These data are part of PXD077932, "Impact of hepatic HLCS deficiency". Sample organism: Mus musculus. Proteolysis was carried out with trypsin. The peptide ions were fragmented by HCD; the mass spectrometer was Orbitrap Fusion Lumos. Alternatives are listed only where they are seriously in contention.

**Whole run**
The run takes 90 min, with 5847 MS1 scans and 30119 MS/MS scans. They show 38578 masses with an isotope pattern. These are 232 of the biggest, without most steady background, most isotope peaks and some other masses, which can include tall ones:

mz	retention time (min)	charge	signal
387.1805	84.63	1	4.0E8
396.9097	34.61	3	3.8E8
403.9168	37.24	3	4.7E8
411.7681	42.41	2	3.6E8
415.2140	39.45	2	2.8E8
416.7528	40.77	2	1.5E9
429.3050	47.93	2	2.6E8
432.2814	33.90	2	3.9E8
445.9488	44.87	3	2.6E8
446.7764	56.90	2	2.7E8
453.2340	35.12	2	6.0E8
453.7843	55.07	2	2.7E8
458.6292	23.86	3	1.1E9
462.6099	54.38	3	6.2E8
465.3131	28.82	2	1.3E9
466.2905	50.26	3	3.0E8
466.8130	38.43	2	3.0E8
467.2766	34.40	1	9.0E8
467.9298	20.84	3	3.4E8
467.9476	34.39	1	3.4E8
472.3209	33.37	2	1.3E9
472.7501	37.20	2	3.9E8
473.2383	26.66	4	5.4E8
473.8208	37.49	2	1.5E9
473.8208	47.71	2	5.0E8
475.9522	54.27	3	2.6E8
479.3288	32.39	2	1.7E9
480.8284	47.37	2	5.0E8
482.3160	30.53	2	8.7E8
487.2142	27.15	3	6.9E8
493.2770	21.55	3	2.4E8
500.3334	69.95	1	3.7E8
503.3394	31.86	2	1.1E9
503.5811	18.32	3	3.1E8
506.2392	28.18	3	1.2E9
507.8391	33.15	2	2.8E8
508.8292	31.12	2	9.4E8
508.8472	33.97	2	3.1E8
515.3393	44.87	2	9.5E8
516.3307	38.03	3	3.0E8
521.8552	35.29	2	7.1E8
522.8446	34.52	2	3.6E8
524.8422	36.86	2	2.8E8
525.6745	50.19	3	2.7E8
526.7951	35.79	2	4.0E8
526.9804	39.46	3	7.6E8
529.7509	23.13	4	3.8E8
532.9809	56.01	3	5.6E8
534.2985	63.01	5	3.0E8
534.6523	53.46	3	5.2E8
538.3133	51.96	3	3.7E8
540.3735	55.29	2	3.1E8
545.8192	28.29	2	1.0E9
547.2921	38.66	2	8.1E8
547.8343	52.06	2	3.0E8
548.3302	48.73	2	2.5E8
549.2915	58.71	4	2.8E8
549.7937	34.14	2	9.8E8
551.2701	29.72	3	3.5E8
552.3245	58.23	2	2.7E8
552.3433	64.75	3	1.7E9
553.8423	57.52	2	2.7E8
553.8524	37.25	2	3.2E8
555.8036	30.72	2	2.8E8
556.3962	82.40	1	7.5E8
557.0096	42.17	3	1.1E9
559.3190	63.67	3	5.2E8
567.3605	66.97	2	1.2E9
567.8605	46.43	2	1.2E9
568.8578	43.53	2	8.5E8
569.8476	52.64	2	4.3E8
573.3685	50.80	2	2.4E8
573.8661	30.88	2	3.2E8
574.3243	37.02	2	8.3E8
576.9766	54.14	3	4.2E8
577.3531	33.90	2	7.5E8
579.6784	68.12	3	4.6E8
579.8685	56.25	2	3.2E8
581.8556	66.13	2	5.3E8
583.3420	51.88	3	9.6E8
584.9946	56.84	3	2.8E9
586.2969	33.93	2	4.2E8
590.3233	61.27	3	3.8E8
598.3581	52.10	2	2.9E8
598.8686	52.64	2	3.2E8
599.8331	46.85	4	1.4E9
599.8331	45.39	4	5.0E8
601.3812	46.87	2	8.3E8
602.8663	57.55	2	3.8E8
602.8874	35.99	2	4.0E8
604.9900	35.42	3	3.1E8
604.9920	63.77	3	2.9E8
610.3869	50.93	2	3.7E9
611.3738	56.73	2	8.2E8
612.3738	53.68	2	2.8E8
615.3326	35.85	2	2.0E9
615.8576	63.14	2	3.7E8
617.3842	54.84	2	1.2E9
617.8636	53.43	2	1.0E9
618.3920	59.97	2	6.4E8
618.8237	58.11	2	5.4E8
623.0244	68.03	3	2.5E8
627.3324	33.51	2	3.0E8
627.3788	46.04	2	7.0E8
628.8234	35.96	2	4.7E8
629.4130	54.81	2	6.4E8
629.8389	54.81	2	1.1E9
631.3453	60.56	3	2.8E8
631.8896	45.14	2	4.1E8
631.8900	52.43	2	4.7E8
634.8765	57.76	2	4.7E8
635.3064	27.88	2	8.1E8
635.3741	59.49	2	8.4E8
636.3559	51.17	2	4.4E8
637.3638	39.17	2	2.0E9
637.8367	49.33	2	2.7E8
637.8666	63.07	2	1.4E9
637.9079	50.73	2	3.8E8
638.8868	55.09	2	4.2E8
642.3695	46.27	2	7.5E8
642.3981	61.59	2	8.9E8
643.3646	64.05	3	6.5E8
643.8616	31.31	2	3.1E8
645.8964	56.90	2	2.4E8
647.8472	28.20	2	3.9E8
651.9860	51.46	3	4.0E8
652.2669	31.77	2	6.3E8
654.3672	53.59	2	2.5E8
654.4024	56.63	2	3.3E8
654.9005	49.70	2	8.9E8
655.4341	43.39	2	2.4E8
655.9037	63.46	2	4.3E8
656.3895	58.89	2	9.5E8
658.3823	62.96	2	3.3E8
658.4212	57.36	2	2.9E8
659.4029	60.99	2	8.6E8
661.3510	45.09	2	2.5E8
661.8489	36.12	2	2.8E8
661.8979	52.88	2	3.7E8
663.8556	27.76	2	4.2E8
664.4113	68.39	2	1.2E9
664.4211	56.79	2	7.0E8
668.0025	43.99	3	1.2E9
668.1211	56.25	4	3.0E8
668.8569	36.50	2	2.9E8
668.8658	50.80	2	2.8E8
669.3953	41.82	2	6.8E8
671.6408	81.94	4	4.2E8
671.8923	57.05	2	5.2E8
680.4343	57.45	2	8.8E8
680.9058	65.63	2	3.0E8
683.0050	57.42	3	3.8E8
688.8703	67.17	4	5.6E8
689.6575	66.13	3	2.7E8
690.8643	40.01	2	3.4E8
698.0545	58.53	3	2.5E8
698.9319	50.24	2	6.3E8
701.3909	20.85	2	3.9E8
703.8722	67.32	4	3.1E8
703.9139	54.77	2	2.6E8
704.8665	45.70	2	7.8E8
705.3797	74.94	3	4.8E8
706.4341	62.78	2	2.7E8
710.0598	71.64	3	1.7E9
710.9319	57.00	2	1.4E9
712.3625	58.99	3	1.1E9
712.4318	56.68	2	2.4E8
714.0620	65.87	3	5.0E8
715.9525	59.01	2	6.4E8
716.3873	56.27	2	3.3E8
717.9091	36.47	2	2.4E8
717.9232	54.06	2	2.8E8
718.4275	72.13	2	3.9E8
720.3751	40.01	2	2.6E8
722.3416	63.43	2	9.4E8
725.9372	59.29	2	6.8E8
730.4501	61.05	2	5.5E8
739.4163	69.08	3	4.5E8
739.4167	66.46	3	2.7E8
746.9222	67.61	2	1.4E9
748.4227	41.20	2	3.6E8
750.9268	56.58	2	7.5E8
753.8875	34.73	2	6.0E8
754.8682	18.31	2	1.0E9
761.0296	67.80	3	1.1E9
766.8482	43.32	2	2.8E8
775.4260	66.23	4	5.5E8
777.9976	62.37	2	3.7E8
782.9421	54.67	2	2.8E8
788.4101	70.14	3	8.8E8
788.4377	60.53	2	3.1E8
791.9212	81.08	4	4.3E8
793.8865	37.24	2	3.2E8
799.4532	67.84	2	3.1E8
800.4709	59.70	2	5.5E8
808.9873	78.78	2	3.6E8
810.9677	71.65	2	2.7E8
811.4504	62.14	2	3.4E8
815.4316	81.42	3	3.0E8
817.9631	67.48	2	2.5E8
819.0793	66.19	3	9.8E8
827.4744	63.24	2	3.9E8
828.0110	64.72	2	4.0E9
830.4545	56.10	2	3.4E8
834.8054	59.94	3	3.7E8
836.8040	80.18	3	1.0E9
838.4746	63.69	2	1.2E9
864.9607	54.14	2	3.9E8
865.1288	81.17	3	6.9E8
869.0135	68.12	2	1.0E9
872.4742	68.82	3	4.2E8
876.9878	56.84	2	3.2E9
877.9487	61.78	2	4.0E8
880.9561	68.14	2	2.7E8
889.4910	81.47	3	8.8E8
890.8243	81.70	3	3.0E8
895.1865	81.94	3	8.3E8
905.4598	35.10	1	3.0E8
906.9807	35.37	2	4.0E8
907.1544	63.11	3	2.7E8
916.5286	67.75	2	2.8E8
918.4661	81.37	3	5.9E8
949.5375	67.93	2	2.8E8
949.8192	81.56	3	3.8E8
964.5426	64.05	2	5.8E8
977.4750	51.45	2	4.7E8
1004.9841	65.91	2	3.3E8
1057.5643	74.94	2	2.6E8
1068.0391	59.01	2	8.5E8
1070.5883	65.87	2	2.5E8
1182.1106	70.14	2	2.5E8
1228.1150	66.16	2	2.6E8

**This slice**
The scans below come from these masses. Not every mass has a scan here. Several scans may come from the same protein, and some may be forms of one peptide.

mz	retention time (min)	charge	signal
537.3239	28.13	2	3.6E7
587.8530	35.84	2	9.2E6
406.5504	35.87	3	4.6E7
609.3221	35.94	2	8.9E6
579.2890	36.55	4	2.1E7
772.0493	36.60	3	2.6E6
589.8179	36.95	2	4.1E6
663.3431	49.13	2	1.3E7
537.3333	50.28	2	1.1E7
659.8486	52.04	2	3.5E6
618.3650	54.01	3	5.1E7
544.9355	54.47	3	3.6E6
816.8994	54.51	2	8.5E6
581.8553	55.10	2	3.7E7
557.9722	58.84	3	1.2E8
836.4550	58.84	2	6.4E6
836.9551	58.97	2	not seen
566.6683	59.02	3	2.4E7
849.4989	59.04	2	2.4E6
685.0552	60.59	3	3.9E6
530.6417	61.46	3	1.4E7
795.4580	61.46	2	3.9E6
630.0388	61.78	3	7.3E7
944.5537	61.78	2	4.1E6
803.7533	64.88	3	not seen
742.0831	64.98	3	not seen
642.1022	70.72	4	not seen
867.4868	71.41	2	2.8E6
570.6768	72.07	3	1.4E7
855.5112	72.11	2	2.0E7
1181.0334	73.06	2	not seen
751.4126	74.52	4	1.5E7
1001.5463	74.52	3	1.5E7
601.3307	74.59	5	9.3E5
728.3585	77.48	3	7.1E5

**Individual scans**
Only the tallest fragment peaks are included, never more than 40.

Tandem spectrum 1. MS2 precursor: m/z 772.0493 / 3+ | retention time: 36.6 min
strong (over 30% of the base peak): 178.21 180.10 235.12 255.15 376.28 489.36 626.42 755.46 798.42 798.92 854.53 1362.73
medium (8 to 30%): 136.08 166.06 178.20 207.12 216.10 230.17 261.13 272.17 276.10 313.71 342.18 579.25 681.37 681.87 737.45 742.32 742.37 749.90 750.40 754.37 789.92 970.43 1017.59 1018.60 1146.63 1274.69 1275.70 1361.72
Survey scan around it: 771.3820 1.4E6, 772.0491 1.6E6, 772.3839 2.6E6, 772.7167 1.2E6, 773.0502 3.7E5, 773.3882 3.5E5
Potential peptides:
1) IM[+15.9949]QNTDPHSQEYVEHLK[+229.1629], 99%
Ions assigned: 136.08 Imm-Y | 207.12 int(PH-CO) | 216.10 int(NT) | 230.17 tag ion | 235.12 int(PH) | 261.13 b2 | 276.10 int(M[+15.9949]Q) | 313.71 y3^2 | 376.28 y1 | 489.36 y2 | 579.25 int(PHSQE) | 626.42 y3 | 681.37 y9^2 | 681.87 y9^2 13C | 737.45 y4-H2O | 742.32 int(PHSQEY) | 749.90 y10^2 | 750.40 y10^2 13C | 755.46 y4 | 798.42 y11^2 | 854.53 y5 | 1017.59 y6 | 1018.60 y6 13C | 1146.63 y7 | 1274.69 y8 | 1275.70 y8 13C | 1361.72 y9 | 1362.73 y9 13C

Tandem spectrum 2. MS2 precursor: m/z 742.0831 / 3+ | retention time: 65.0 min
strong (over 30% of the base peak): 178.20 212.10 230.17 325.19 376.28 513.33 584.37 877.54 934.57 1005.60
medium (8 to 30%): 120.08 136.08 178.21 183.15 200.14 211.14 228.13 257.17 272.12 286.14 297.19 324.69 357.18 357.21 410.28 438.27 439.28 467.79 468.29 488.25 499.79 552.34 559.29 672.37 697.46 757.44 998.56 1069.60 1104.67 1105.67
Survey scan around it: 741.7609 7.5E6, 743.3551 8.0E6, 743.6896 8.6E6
Potential peptides:
1) IPNIYAIGDVVAGPM[+15.9949]LAHK[+229.1629], 95%
Ions assigned: 136.08 Imm-Y | 183.15 a2 | 200.14 int(NI-CO) | 211.14 b2 | 212.10 int(PN) | 228.13 int(NI) | 230.17 tag ion | 257.17 y2^2 | 272.12 int(GDV) | 286.14 int(IGD) | 297.19 a3 | 325.19 b3 | 357.18 int(AIGD) | 376.28 y1 | 410.28 a4 | 438.27 b4 | 467.79 y7-CH4SO^2 | 468.29 y7-CH4SO^2 13C | 488.25 int(PNIY) | 499.79 y7^2 | 513.33 y2 | 559.29 int(PNIYA) | 584.37 y3 | 672.37 b6 | 697.46 y4 | 877.54 y6-CH4SO | 934.57 y7-CH4SO | 998.56 y7 | 1005.60 y8-CH4SO | 1069.60 y8 | 1104.67 y9-CH4SO | 1105.67 y9-CH4SO 13C

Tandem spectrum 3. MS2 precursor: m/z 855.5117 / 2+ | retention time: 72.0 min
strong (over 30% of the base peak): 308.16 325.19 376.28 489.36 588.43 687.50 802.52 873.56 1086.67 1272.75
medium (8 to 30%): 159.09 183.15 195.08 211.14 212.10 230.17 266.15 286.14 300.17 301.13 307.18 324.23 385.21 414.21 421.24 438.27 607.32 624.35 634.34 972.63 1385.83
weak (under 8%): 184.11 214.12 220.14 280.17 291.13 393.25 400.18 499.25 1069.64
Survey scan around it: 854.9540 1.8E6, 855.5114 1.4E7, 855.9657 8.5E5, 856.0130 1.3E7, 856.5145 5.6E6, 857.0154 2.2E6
Potential peptides:
1) NPILWNVADVVIK[+229.1629], 99%
Ions assigned: 159.09 Imm-W | 183.15 int(PI-CO) | 184.11 a2 | 195.08 b2-NH3 | 211.14 int(PI) | 212.10 b2 | 214.12 int(NV) | 230.17 tag ion | 286.14 int(VAD) | 300.17 int(LW) | 301.13 int(WN) | 307.18 b3-H2O | 308.16 b3-NH3 | 324.23 int(PIL) | 325.19 b3 | 376.28 y1 | 385.21 int(VADV) | 400.18 int(NVAD) | 414.21 int(LWN) | 421.24 b4-NH3 | 438.27 b4 | 489.36 y2 | 588.43 y3 | 607.32 b5-NH3 | 624.35 b5 | 687.50 y4 | 802.52 y5 | 873.56 y6 | 972.63 y7 | 1069.64 y8-NH3 | 1086.67 y8 | 1272.75 y9 | 1385.83 y10

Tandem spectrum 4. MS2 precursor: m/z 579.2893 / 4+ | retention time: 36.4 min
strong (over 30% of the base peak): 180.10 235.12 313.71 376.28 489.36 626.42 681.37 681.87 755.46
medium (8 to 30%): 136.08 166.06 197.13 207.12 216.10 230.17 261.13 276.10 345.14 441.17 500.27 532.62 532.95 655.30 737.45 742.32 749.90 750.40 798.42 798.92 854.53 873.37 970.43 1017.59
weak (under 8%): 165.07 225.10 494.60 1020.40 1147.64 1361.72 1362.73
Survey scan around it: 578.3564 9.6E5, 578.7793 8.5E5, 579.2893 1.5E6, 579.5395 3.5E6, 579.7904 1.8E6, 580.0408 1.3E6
Same neutral mass as scan 1, in a different charge state and at about the same time. Shared peaks include that scan's y3^2, y4, y5, y6, y9, y9^2, y10^2 and y11^2.
Potential peptides:
1) IM[+15.9949]QNTDPHSQEYVEHLK[+229.1629], 99%
Ions assigned: 136.08 Imm-Y | 197.13 b2-CH4SO | 207.12 int(PH-CO) | 216.10 int(NT) | 225.10 int(HS) | 230.17 tag ion | 235.12 int(PH) | 261.13 b2 | 276.10 int(M[+15.9949]Q) | 313.71 y3^2 | 345.14 int(SQE) | 376.28 y1 | 489.36 y2 | 500.27 y10^3 | 532.62 y11^3 | 532.95 y11^3 13C | 626.42 y3 | 655.30 b6-CH4SO | 681.37 y9^2 | 681.87 y9^2 13C | 737.45 y4-H2O | 742.32 int(PHSQEY) | 749.90 y10^2 | 750.40 y10^2 13C | 755.46 y4 | 798.42 y11^2 | 854.53 y5 | 1017.59 y6 | 1361.72 y9 | 1362.73 y9 13C

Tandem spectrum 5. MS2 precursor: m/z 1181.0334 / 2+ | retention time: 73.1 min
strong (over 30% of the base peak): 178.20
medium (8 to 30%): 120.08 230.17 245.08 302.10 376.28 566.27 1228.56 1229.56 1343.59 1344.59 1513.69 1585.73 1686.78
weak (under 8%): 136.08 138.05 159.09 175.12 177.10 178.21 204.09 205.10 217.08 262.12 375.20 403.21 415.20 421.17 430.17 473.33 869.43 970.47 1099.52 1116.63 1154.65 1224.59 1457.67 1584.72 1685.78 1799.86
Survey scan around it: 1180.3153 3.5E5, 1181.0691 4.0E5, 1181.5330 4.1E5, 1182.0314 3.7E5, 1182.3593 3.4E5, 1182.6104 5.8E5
Potential peptides:
1) DEGFNITAGIDEETGFVYGGNR, 99%
Ions assigned: 120.08 Imm-F | 136.08 Imm-Y | 175.12 y1 | 217.08 a2 | 245.08 b2 | 302.10 b3 | 375.20 int(FNI) | 403.21 y4 | 566.27 y5 | 869.43 y8 | 970.47 y9 | 1099.52 y10 | 1228.56 y11 | 1229.56 y11 13C | 1343.59 y12 | 1344.59 y12 13C | 1513.69 y14 | 1584.72 y15 | 1585.73 y15 13C | 1685.78 y16

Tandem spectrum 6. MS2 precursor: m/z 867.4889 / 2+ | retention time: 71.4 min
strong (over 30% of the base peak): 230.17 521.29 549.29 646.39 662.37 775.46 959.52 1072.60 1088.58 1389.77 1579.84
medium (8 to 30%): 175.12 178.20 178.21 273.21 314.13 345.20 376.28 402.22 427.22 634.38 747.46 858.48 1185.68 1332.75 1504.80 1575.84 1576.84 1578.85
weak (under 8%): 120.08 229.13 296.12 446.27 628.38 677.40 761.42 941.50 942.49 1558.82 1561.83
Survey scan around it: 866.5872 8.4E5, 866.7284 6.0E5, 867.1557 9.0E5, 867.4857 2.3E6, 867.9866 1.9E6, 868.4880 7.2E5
Potential peptides:
1) [+229.1629]-DGFLLPTDLSSLAR, 99%
Ions assigned: 120.08 Imm-F | 175.12 y1 | 229.13 y2-NH3 | 230.17 tag ion | 296.12 int(PTD-H2O) | 314.13 int(PTD) | 345.20 b1 | 402.22 b2 | 427.22 int(LPTD) | 446.27 y4 | 521.29 a3 | 549.29 b3 | 628.38 y6-H2O | 634.38 a4 | 646.39 y6 | 662.37 b4 | 747.46 a5 | 761.42 y7 | 775.46 b5 | 858.48 precursor-H2O^2 | 941.50 y9-H2O | 942.49 y9-NH3 | 959.52 y9 | 1072.60 y10 | 1088.58 b8 | 1185.68 y11 | 1332.75 y12 | 1389.77 y13

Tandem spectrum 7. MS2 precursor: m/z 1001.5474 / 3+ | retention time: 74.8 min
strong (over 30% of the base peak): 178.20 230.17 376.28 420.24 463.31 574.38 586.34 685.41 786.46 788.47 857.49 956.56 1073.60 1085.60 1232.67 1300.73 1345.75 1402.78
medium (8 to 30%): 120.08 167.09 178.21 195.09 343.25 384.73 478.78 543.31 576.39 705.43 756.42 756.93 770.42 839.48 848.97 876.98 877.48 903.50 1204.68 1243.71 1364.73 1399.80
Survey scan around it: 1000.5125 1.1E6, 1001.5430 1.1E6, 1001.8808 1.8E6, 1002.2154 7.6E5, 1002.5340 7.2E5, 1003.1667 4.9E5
Potential peptides:
1) [+229.1629]-LGADVTAVEFLGHVGGIGIDM[+15.9949]EISK[+229.1629], 99%
Ions assigned: 120.08 Imm-F | 167.09 int(GH-CO) | 195.09 int(GH) | 230.17 tag ion | 343.25 b1 | 376.28 y1 | 463.31 y2 | 576.39 y3 | 586.34 b4 | 685.41 b5 | 705.43 y4 | 770.42 b13^2 | 786.46 b6 | 788.47 y5-CH4SO | 839.48 b7-H2O | 857.49 b7 | 876.98 b16^2 | 877.48 y15-NH3^2 | 903.50 y6-CH4SO | 956.56 b8 | 1073.60 y8-CH4SO | 1085.60 b9 | 1204.68 a10 | 1232.67 b10 | 1243.71 y10-CH4SO | 1300.73 y11-CH4SO | 1345.75 b11 | 1364.73 y11 | 1399.80 y12-CH4SO | 1402.78 b12

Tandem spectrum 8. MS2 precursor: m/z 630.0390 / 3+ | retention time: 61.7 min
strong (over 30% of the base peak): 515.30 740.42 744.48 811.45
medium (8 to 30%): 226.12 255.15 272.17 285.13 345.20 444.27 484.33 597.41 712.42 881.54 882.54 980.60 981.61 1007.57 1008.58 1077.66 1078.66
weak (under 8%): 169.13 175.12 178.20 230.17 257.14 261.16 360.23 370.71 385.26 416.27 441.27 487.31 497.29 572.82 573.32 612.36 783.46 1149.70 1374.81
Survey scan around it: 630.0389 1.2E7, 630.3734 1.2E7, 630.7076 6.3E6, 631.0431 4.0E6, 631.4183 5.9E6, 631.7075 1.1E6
Potential peptides:
1) [+229.1629]-DVAPQAPVHFLVIPR, 99%
Ions assigned: 175.12 y1 | 226.12 int(PQ) | 230.17 tag ion | 255.15 y2-NH3 | 257.14 int(HF-CO) | 261.16 int(FL) | 272.17 y2 | 285.13 int(HF) | 345.20 b1 | 360.23 int(FLV) | 385.26 y3 | 416.27 a2 | 441.27 y7^2 | 444.27 b2 | 484.33 y4 | 487.31 a3 | 497.29 b3-H2O | 515.30 b3 | 572.82 b9^2 | 597.41 y5 | 612.36 b4 | 712.42 a5 | 740.42 b5 | 744.48 y6 | 783.46 a6 | 811.45 b6 | 881.54 y7 | 882.54 y7 13C | 980.60 y8 | 981.61 y8 13C | 1007.57 b8 | 1008.58 b8 13C | 1077.66 y9

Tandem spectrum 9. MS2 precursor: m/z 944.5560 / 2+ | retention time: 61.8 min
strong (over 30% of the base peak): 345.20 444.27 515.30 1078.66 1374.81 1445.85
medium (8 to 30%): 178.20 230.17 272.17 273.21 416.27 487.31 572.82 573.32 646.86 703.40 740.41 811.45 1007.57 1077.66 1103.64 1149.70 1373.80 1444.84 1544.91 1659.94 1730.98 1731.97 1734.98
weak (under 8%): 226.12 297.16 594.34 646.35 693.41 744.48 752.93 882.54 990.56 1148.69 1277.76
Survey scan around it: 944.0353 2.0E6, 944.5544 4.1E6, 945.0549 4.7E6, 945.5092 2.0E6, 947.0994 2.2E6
The same neutral mass as scan 8, in a different charge state and at about the same time. Recurring here: scan 8's b3, b5, b6, b8, b9^2, y2, y6 and y9.
Potential peptides:
1) [+229.1629]-DVAPQAPVHFLVIPR, 99%
Ions assigned: 226.12 int(PQ) | 230.17 tag ion | 272.17 y2 | 297.16 int(APQ) | 345.20 b1 | 416.27 a2 | 444.27 b2 | 487.31 a3 | 515.30 b3 | 572.82 b9^2 | 573.32 b9^2 13C | 594.34 b4-H2O | 646.35 b10^2 | 693.41 int(PVHFLV) | 740.41 b5 | 744.48 y6 | 811.45 b6 | 1007.57 b8 | 1077.66 y9 | 1148.69 y10 | 1373.80 y12 | 1444.84 y13

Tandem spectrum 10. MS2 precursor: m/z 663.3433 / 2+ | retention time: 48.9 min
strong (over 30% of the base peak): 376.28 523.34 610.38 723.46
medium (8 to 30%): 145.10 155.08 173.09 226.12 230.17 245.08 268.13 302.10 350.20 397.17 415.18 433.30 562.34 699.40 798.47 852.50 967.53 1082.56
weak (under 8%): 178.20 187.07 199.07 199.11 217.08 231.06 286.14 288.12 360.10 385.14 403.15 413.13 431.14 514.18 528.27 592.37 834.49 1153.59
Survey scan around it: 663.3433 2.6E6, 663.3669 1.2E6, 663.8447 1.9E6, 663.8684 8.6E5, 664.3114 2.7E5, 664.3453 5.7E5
Potential peptides:
1) ATADDELSFK[+229.1629], 99%
Ions assigned: 145.10 a2 | 155.08 b2-H2O | 173.09 b2 | 187.07 int(AD) | 217.08 int(DE-CO) | 226.12 b3-H2O | 230.17 tag ion | 231.06 int(DD) | 245.08 int(DE) | 288.12 int(TAD) | 302.10 int(ADD) | 360.10 int(DDE) | 376.28 y1 | 403.15 int(TADD) | 431.14 int(ADDE) | 523.34 y2 | 592.37 y3-H2O | 610.38 y3 | 723.46 y4 | 834.49 y5-H2O | 852.50 y5 | 967.53 y6 | 1082.56 y7 | 1153.59 y8

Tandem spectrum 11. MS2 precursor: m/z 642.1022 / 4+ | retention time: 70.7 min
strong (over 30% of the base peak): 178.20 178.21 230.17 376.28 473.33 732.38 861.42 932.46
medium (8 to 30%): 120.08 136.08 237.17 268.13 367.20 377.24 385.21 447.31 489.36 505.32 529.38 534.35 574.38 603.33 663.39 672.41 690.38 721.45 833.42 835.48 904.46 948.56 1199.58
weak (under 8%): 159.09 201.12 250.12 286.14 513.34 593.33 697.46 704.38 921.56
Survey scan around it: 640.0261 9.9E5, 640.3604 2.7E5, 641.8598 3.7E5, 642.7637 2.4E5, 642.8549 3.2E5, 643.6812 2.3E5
Potential peptides:
1) [+229.1629]-FPEEEAPSTVLSQSLFTPK[+229.1629], 99%
Ions assigned: 120.08 Imm-F | 201.12 int(TV) | 230.17 tag ion | 237.17 y2^2 | 268.13 int(PST-H2O) | 286.14 int(PST) | 376.28 y1 | 377.24 b1 | 385.21 int(PSTV) | 473.33 y2 | 574.38 y3 | 603.33 b3 | 704.38 a4 | 721.45 y4 | 732.38 b4 | 833.42 a5 | 861.42 b5 | 904.46 a6 | 921.56 y6 | 932.46 b6 | 1199.58 b9-H2O

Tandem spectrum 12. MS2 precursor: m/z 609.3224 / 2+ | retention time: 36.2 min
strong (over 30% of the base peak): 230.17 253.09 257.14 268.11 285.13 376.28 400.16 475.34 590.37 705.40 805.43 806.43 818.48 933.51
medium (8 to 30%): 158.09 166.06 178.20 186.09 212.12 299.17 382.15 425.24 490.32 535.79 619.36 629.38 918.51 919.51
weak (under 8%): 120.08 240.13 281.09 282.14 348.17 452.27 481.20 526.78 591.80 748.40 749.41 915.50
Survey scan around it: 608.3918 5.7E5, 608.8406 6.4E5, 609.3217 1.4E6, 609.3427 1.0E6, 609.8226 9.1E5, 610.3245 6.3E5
Potential peptides:
1) FHDIDDVK[+229.1629], 99%
Ions assigned: 120.08 Imm-F | 230.17 tag ion | 253.09 int(HD) | 257.14 a2 | 285.13 b2 | 376.28 y1 | 382.15 b3-H2O | 400.16 b3 | 475.34 y2 | 481.20 int(HDID) | 526.78 y7-H2O^2 | 535.79 y7^2 | 590.37 y3 | 705.40 y4 | 818.48 y5 | 915.50 y6-H2O | 933.51 y6

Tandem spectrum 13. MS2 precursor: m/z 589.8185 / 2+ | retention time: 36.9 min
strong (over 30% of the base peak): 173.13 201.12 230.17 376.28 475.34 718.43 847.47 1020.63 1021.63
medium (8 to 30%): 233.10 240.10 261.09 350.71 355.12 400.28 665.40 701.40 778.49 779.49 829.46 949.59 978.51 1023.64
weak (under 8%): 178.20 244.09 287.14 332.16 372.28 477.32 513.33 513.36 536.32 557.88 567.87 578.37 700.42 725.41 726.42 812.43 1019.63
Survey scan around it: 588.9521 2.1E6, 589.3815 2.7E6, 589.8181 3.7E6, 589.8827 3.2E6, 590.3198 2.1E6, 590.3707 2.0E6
Potential peptides:
1) SLMEQDVK[+229.1629], 99%
Ions assigned: 173.13 a2 | 201.12 b2 | 230.17 tag ion | 233.10 int(ME-CO) | 244.09 int(QD) | 261.09 int(ME) | 332.16 b3 | 350.71 y4-H2O^2 | 376.28 y1 | 475.34 y2 | 700.42 y4-H2O | 701.40 y4-NH3 | 718.43 y4 | 829.46 y5-H2O | 847.47 y5 | 978.51 y6

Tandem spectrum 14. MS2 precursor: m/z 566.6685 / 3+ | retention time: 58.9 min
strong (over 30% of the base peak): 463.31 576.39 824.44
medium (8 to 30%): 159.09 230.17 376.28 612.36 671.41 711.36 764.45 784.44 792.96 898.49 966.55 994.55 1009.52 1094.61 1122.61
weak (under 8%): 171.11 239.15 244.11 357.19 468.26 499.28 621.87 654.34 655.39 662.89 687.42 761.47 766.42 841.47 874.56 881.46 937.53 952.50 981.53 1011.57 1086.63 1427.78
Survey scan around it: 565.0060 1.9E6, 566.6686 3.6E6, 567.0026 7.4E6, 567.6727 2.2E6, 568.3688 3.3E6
Potential peptides:
1) LGWVRPDLGQLSK[+229.1629], 99%
Ions assigned: 159.09 Imm-W | 171.11 b2 | 230.17 tag ion | 244.11 int(GW) | 357.19 b3 | 376.28 y1 | 463.31 y2 | 468.26 int(VRPD) | 499.28 int(GWVR) | 576.39 y3 | 612.36 b5 | 621.87 y9^2 | 662.89 y10-NH3^2 | 671.41 y10^2 | 687.42 y4-NH3 | 761.47 y5 | 764.45 y11^2 | 784.44 y12-NH3^2 | 792.96 y12^2 | 824.44 b7 | 874.56 y6 | 937.53 b8 | 966.55 a9 | 994.55 b9 | 1086.63 y8 | 1094.61 a10 | 1122.61 b10

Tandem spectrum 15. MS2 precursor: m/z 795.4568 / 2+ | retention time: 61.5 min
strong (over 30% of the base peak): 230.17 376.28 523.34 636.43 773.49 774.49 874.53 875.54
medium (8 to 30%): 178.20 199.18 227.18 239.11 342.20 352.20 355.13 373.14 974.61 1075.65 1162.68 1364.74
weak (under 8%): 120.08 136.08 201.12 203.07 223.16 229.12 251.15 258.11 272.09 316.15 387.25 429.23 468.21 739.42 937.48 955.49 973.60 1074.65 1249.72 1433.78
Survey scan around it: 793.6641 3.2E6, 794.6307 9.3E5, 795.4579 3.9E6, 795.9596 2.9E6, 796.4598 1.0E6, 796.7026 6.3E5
Potential peptides:
1) LLDSSTVTHLFK[+229.1629], 99%
Ions assigned: 120.08 Imm-F | 199.18 a2 | 201.12 int(TV) | 203.07 int(DS) | 223.16 int(HL-CO) | 227.18 b2 | 229.12 int(LD) | 230.17 tag ion | 239.11 int(TH) | 251.15 int(HL) | 316.15 int(LDS) | 342.20 b3 | 352.20 int(THL) | 376.28 y1 | 429.23 b4 | 523.34 y2 | 636.43 y3 | 773.49 y4 | 874.53 y5 | 973.60 y6 | 1074.65 y7

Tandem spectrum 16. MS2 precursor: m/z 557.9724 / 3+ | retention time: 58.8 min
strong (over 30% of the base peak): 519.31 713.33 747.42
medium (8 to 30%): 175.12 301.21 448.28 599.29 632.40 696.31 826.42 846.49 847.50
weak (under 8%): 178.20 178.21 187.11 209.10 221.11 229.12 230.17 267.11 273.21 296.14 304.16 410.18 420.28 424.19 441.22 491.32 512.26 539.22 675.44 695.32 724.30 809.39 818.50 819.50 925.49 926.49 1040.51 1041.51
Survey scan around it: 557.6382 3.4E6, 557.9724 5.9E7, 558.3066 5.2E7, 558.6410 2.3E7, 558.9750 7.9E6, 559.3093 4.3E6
Potential peptides:
1) [+229.1629]-AFALDVINSAHER, 99%
Ions assigned: 175.12 y1 | 209.10 int(AH) | 221.11 y3^2 | 229.12 int(LD) | 230.17 tag ion | 267.11 int(HE) | 273.21 a1 | 296.14 int(SAH) | 301.21 b1 | 304.16 y2 | 410.18 int(NSAH) | 420.28 a2 | 424.19 y3-NH3 | 441.22 y3 | 448.28 b2 | 491.32 a3 | 512.26 y4 | 519.31 b3 | 599.29 y5 | 632.40 b4 | 695.32 y6-H2O | 696.31 y6-NH3 | 713.33 y6 | 747.42 b5 | 809.39 y7-NH3 | 818.50 a6 | 826.42 y7 | 846.49 b6 | 925.49 y8 | 926.49 y8 13C | 1040.51 y9

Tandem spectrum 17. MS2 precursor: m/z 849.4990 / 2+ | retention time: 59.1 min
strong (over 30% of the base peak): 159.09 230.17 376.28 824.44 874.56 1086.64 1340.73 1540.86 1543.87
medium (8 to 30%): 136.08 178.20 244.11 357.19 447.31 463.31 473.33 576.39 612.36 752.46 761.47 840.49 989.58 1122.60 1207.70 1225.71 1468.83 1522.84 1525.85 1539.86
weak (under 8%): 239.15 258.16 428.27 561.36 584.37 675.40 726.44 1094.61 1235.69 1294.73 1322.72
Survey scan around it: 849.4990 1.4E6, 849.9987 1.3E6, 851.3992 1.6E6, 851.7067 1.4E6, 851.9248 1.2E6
Same neutral mass as scan 14, in a different charge state and at about the same time. Recurring here: scan 14's b7, b10, y1, y2, y3, y5, y6 and y8.
Potential peptides:
1) LGWVRPDLGQLSK[+229.1629], 99%
Ions assigned: 159.09 Imm-W | 230.17 tag ion | 244.11 int(GW) | 357.19 b3 | 376.28 y1 | 463.31 y2 | 576.39 y3 | 584.37 a5 | 612.36 b5 | 761.47 y5 | 824.44 b7 | 840.49 precursor-H2O^2 | 874.56 y6 | 989.58 y7 | 1086.64 y8 | 1094.61 a10 | 1122.60 b10 | 1207.70 a11 | 1225.71 y9-NH3 | 1235.69 b11 | 1294.73 a12 | 1322.72 b12

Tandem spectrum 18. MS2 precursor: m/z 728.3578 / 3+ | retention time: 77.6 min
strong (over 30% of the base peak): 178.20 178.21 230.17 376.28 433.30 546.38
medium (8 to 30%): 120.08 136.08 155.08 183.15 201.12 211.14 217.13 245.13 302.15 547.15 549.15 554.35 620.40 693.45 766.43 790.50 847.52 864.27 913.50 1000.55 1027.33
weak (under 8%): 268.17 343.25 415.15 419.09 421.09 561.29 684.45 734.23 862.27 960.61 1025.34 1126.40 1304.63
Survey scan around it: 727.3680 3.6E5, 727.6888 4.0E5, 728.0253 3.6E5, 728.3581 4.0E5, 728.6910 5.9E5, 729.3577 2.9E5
Potential peptides: none found

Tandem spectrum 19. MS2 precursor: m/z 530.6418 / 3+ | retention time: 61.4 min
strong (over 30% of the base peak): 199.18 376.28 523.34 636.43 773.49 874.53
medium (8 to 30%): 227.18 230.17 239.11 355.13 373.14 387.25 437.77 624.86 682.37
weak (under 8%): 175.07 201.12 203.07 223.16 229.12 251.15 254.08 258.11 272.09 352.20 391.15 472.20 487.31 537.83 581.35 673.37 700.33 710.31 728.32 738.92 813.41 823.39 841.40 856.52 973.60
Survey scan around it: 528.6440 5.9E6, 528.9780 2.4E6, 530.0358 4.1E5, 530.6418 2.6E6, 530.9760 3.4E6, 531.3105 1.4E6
The same neutral mass as scan 15, in a different charge state and at about the same time. Recurring here: that scan's b2, y1, y2, y3, y4, y5 and y6.
Potential peptides:
1) LLDSSTVTHLFK[+229.1629], 99%
Ions assigned: 175.07 int(SS) | 199.18 a2 | 201.12 int(TV) | 203.07 int(DS) | 223.16 int(HL-CO) | 227.18 b2 | 229.12 int(LD) | 230.17 tag ion | 239.11 int(TH) | 251.15 int(HL) | 352.20 int(THL) | 376.28 y1 | 387.25 y4^2 | 391.15 int(DSST) | 437.77 y5^2 | 487.31 y6^2 | 523.34 y2 | 537.83 y7^2 | 581.35 y8^2 | 624.86 y9^2 | 636.43 y3 | 673.37 y10-H2O^2 | 682.37 y10^2 | 738.92 y11^2 | 773.49 y4 | 856.52 y5-H2O | 874.53 y5 | 973.60 y6

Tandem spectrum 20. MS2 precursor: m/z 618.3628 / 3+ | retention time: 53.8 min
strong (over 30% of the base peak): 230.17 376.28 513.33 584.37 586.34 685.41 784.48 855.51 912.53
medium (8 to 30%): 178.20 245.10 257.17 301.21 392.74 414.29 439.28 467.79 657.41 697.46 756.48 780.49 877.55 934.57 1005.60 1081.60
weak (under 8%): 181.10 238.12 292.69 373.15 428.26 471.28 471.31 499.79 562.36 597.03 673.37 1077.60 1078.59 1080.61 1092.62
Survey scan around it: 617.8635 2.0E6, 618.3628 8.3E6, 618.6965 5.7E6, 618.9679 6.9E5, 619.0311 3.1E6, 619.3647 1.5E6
Compared with scan 2, the neutral mass is about 371.16 Da lighter. The peaks in common include that scan's y1, y2, y2^2, y3, y4 and y7^2. Moved by the same mass: that scan's b6 to 301.21 (b1 here).
Potential peptides:
1) [+229.1629]-AIGDVVAGPM[+15.9949]LAHK[+229.1629], 95%
Ions assigned: 230.17 tag ion | 245.10 int(PM[+15.9949]) | 257.17 y2^2 | 292.69 y3^2 | 301.21 b1 | 373.15 int(AGPM[+15.9949]) | 376.28 y1 | 414.29 b2 | 439.28 y6-CH4SO^2 | 467.79 y7-CH4SO^2 | 471.28 y6^2 | 471.31 b3 | 499.79 y7^2 | 513.33 y2 | 584.37 y3 | 586.34 b4 | 597.03 precursor-CH4SO^3 | 657.41 a5 | 685.41 b5 | 697.46 y4 | 756.48 a6 | 780.49 y5-CH4SO | 784.48 b6 | 855.51 b7 | 877.55 y6-CH4SO | 912.53 b8 | 934.57 y7-CH4SO | 1005.60 y8-CH4SO | 1092.62 b10-CH4SO

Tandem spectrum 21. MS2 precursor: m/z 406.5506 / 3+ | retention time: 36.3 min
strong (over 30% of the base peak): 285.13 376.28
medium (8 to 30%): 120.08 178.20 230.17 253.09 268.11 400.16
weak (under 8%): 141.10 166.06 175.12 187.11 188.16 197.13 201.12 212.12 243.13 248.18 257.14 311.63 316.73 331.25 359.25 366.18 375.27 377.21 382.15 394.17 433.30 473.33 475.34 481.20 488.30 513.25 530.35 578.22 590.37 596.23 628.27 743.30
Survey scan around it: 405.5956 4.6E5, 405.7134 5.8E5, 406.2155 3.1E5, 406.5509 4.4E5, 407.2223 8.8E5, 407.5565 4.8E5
The same neutral mass as scan 12, in a different charge state and at about the same time. The peaks in common include scan 12's b2, b3, y1, y2 and y3.
Potential peptides:
1) FHDIDDVK[+229.1629], 99%
Ions assigned: 120.08 Imm-F | 230.17 tag ion | 253.09 int(HD) | 257.14 a2 | 285.13 b2 | 359.25 y1-NH3 | 366.18 int(HDI) | 376.28 y1 | 382.15 b3-H2O | 400.16 b3 | 475.34 y2 | 481.20 int(HDID) | 513.25 b4 | 590.37 y3 | 628.27 b5 | 743.30 b6

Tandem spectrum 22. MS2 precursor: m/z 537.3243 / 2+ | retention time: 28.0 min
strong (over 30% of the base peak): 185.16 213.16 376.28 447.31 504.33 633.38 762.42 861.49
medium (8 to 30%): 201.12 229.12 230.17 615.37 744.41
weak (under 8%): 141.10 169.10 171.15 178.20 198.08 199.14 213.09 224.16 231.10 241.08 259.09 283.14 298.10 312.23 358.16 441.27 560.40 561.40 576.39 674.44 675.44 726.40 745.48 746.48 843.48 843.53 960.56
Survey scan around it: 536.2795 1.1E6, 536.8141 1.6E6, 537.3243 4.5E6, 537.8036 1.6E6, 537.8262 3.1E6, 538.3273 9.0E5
Potential peptides:
1) IVVEEGAK[+229.1629], 99%
Ions assigned: 171.15 int(VV-CO) | 185.16 a2 | 199.14 int(VV) | 201.12 int(VE-CO) | 213.16 b2 | 229.12 int(VE) | 230.17 tag ion | 231.10 int(EE-CO) | 241.08 int(EE-H2O) | 259.09 int(EE) | 312.23 b3 | 358.16 int(VEE) | 376.28 y1 | 441.27 b4 | 447.31 y2 | 504.33 y3 | 615.37 y4-H2O | 633.38 y4 | 744.41 y5-H2O | 762.42 y5 | 843.48 y6-H2O | 861.49 y6 | 960.56 y7

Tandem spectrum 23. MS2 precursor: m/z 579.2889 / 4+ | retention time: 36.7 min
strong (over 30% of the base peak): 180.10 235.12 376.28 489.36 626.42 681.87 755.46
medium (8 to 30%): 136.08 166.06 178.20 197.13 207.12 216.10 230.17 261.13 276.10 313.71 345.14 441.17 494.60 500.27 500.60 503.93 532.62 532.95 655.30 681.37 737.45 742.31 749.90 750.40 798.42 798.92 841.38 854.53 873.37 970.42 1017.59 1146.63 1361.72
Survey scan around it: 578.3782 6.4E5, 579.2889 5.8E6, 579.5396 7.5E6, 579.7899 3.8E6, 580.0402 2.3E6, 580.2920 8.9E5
The same neutral mass as scan 1, in a different charge state and at about the same time. Shared peaks include scan 1's y4, y5, y6, y7, y9, y9^2, y10^2 and y11^2.
Potential peptides:
1) IM[+15.9949]QNTDPHSQEYVEHLK[+229.1629], 99%
Ions assigned: 136.08 Imm-Y | 197.13 b2-CH4SO | 207.12 int(PH-CO) | 216.10 int(NT) | 230.17 tag ion | 235.12 int(PH) | 261.13 b2 | 276.10 int(M[+15.9949]Q) | 313.71 y3^2 | 345.14 int(SQE) | 376.28 y1 | 489.36 y2 | 500.27 y10^3 | 500.60 y10^3 13C | 532.62 y11^3 | 626.42 y3 | 655.30 b6-CH4SO | 681.37 y9^2 | 681.87 y9^2 13C | 737.45 y4-H2O | 742.31 int(PHSQEY) | 749.90 y10^2 | 750.40 y10^2 13C | 755.46 y4 | 798.42 y11^2 | 854.53 y5 | 1017.59 y6 | 1146.63 y7 | 1361.72 y9

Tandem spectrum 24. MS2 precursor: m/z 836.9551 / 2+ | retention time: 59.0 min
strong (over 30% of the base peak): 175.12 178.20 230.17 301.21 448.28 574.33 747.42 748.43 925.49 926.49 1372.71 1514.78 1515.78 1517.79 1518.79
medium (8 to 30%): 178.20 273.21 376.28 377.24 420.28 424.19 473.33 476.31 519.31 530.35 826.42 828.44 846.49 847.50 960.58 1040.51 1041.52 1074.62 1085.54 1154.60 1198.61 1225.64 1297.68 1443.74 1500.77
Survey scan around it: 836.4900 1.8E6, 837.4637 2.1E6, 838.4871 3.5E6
Potential peptides:
1) [+229.1629]-AFALDVINSAHER with an M+1 precursor, 99%
Ions assigned: 175.12 y1 | 230.17 tag ion | 273.21 a1 | 301.21 b1 | 420.28 a2 | 424.19 y3-NH3 | 448.28 b2 | 519.31 b3 | 747.42 b5 | 748.43 b5 13C | 826.42 y7 | 846.49 b6 | 847.50 b6 13C | 925.49 y8 | 926.49 y8 13C | 1040.51 y9 | 1041.52 y9 13C

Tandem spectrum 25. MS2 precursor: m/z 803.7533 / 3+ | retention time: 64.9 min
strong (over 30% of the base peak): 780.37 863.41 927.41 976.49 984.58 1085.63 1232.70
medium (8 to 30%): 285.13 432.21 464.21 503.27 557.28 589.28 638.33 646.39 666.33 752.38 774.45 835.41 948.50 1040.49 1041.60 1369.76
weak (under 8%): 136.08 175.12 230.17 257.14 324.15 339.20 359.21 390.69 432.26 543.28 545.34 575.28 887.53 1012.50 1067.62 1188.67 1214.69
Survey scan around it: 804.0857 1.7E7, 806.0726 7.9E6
Potential peptides:
1) [+229.1629]-ESGYNM[+15.9949]IHFTPLQTLGLSR, 99%
Ions assigned: 136.08 Imm-Y | 175.12 y1 | 230.17 tag ion | 257.14 int(HF-CO) | 285.13 int(HF) | 339.20 int(PLQ) | 359.21 b1 | 432.26 y4 | 503.27 b3 | 545.34 y5 | 589.28 b8^2 | 638.33 a4 | 646.39 y6 | 666.33 b4 | 752.38 a5 | 774.45 y7 | 780.37 b5 | 863.41 b6-CH4SO | 887.53 y8 | 927.41 b6 | 976.49 b7-CH4SO | 984.58 y9 | 1012.50 a7 | 1040.49 b7 | 1067.62 y10-H2O | 1085.63 y10 | 1214.69 y11-H2O | 1232.70 y11 | 1369.76 y12

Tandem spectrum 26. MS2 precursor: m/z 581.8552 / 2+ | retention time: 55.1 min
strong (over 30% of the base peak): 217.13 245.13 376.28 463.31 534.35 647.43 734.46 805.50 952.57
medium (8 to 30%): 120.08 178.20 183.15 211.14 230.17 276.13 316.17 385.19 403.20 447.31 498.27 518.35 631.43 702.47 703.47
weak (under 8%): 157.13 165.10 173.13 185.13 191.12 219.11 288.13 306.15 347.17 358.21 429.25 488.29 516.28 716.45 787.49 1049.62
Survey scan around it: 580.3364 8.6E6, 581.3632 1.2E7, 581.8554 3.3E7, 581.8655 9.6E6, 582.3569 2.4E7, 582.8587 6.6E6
Potential peptides:
1) IPFASIASK[+229.1629], 99%
Ions assigned: 120.08 Imm-F | 157.13 int(IA-CO) | 183.15 a2 | 185.13 int(IA) | 191.12 int(FA-CO) | 211.14 b2 | 217.13 int(PF-CO) | 219.11 int(FA) | 230.17 tag ion | 245.13 int(PF) | 288.13 int(FAS-H2O) | 306.15 int(FAS) | 316.17 int(PFA) | 358.21 b3 | 376.28 y1 | 403.20 int(PFAS) | 429.25 b4 | 463.31 y2 | 488.29 a5 | 498.27 b5-H2O | 516.28 b5 | 534.35 y3 | 647.43 y4 | 716.45 y5-H2O | 734.46 y5 | 787.49 y6-H2O | 805.50 y6 | 952.57 y7 | 1049.62 y8

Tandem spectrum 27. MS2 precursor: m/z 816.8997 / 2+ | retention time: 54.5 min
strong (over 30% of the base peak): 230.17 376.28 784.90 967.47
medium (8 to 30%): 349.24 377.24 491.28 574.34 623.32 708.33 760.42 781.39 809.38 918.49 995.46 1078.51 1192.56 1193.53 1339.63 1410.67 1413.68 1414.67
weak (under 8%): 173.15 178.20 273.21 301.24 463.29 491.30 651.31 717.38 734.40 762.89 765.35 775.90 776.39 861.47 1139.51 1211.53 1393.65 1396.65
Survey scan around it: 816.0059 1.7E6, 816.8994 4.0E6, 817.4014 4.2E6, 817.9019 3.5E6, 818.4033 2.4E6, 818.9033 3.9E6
Potential peptides:
1) [+229.1629]-FNC[+57.0215]GTWM[+15.9949]DK[+229.1629], 99%
Ions assigned: 230.17 tag ion | 349.24 a1 | 376.28 y1 | 377.24 b1 | 463.29 a2 | 491.28 b2 | 491.30 y2 | 574.34 y3-CH4SO | 623.32 a3 | 651.31 b3 | 708.33 b4 | 760.42 y4-CH4SO | 781.39 a5 | 784.90 precursor-CH4SO^2 | 809.38 b5 | 861.47 y5-CH4SO | 918.49 y6-CH4SO | 967.47 a6 | 995.46 b6 | 1192.56 y8-CH4SO | 1193.53 b8-CH4SO

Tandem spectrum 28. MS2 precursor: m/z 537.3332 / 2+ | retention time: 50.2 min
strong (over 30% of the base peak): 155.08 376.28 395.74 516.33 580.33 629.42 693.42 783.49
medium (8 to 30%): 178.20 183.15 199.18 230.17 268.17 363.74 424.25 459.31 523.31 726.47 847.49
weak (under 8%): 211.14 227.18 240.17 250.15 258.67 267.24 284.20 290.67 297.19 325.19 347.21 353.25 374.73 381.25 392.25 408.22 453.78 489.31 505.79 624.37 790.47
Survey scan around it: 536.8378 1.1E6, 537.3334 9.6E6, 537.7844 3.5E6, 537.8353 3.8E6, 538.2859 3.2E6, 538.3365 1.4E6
Potential peptides:
1) LLGPLGM[+15.9949]K[+229.1629], 99%
Ions assigned: 155.08 int(GP) | 183.15 int(PL-CO) | 199.18 a2 | 211.14 int(PL) | 227.18 b2 | 230.17 tag ion | 268.17 int(LGP) | 284.20 b3 | 325.19 int(GPLG) | 347.21 y4^2 | 353.25 a4 | 363.74 y5-CH4SO^2 | 376.28 y1 | 381.25 b4 | 392.25 y6-CH4SO^2 | 395.74 y5^2 | 424.25 y6^2 | 459.31 y2-CH4SO | 516.33 y3-CH4SO | 523.31 y2 | 580.33 y3 | 629.42 y4-CH4SO | 693.42 y4 | 726.47 y5-CH4SO | 783.49 y6-CH4SO | 790.47 y5 | 847.49 y6

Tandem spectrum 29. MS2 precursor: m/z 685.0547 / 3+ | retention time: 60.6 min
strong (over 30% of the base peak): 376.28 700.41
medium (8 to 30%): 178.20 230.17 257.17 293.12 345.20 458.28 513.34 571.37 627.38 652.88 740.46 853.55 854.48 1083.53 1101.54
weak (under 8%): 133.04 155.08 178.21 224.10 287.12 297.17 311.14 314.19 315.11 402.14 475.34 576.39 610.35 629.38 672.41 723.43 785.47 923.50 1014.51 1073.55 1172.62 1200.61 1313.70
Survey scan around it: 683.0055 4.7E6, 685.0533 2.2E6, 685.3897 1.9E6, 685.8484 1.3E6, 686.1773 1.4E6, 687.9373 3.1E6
Potential peptides:
1) [+229.1629]-DLLEPGC[+57.0215]SVLLNHK[+229.1629], 99%
Ions assigned: 133.04 Imm-C(cam) | 155.08 int(PG) | 230.17 tag ion | 257.17 y2^2 | 314.19 y3^2 | 315.11 int(PGC[+57.0215]) | 345.20 b1 | 376.28 y1 | 402.14 int(PGC[+57.0215]S) | 458.28 b2 | 513.34 y2 | 571.37 b3 | 610.35 y3-NH3 | 627.38 y3 | 672.41 a4 | 700.41 b4 | 723.43 y4-NH3 | 740.46 y4 | 853.55 y5 | 854.48 b6 | 1014.51 b7 | 1073.55 a8 | 1083.53 b8-H2O | 1101.54 b8 | 1172.62 a9 | 1200.61 b9 | 1313.70 b10

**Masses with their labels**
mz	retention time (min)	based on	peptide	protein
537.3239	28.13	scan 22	IVVEEGAK[+229.1629]	Pdhx
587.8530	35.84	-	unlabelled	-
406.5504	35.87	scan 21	FHDIDDVK[+229.1629]	Ppa2
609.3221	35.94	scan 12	FHDIDDVK[+229.1629]	Ppa2
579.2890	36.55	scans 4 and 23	IM[+15.9949]QNTDPHSQEYVEHLK[+229.1629]	Eif3c
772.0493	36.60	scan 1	IM[+15.9949]QNTDPHSQEYVEHLK[+229.1629]	Eif3c
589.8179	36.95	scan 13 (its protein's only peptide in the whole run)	SLMEQDVK[+229.1629]	Fermt2 (rests on one peptide)
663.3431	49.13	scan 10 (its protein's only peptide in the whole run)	ATADDELSFK[+229.1629]	Grb2 (rests on one peptide)
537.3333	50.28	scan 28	LLGPLGM[+15.9949]K[+229.1629]	Agl
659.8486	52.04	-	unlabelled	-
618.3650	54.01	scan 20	[+229.1629]-AIGDVVAGPM[+15.9949]LAHK[+229.1629]	Dld
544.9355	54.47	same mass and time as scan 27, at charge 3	[+229.1629]-FNC[+57.0215]GTWM[+15.9949]DK[+229.1629]	Agl
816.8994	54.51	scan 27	[+229.1629]-FNC[+57.0215]GTWM[+15.9949]DK[+229.1629]	Agl
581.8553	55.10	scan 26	IPFASIASK[+229.1629]	Agl
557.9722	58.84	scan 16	[+229.1629]-AFALDVINSAHER	Ppa2
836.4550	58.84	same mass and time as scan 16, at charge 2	[+229.1629]-AFALDVINSAHER	Ppa2
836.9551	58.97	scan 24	[+229.1629]-AFALDVINSAHER with an M+1 precursor	Ppa2
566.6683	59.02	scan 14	LGWVRPDLGQLSK[+229.1629]	Ndufa8
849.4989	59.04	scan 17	LGWVRPDLGQLSK[+229.1629]	Ndufa8
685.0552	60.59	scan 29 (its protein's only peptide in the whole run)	[+229.1629]-DLLEPGC[+57.0215]SVLLNHK[+229.1629]	Psmc1 (rests on one peptide)
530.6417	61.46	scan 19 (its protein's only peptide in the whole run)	LLDSSTVTHLFK[+229.1629]	Psma6 (rests on one peptide)
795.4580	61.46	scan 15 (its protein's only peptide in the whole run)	LLDSSTVTHLFK[+229.1629]	Psma6 (rests on one peptide)
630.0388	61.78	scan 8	[+229.1629]-DVAPQAPVHFLVIPR	Hint2
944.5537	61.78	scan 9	[+229.1629]-DVAPQAPVHFLVIPR	Hint2
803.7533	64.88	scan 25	[+229.1629]-ESGYNM[+15.9949]IHFTPLQTLGLSR	Agl
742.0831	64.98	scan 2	IPNIYAIGDVVAGPM[+15.9949]LAHK[+229.1629]	Dld
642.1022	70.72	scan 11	[+229.1629]-FPEEEAPSTVLSQSLFTPK[+229.1629]	Rpn2
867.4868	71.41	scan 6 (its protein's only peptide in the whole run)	[+229.1629]-DGFLLPTDLSSLAR	Mif4gd (rests on one peptide)
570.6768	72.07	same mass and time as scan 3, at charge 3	NPILWNVADVVIK[+229.1629]	Rpn2
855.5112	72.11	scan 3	NPILWNVADVVIK[+229.1629]	Rpn2
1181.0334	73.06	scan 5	DEGFNITAGIDEETGFVYGGNR	Agl
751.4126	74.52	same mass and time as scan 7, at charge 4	[+229.1629]-LGADVTAVEFLGHVGGIGIDM[+15.9949]EISK[+229.1629]	Dld
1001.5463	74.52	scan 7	[+229.1629]-LGADVTAVEFLGHVGGIGIDM[+15.9949]EISK[+229.1629]	Dld
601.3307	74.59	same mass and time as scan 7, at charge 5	[+229.1629]-LGADVTAVEFLGHVGGIGIDM[+15.9949]EISK[+229.1629]	Dld
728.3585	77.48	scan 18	unlabelled	-

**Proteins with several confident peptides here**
- Scans 2, 7 and 20: 3 peptides of Dihydrolipoyl dehydrogenase, mitochondrial (Dld, O08749). These scans cover residues 235-259 and 347-365 of its 509 residues.
- Scans 3 and 11: 2 peptides of Dolichyl-diphosphooligosaccharide--protein glycosyltransferase subunit 2 (Rpn2, Q9DBG6). These scans cover residues 492-523 of its 631 residues.
- Scans 5, 25, 26, 27 and 28: 5 peptides of Glycogen debranching enzyme (Agl, F8VPN4). These scans cover residues 152-170, 890-898, 1232-1262 and 1408-1415 of its 1532 residues.
- Scans 12, 16, 21 and 24: 2 peptides of Inorganic pyrophosphatase 2, mitochondrial (Ppa2, Q91VM9). These scans cover residues 212-219 and 257-269 of its 330 residues.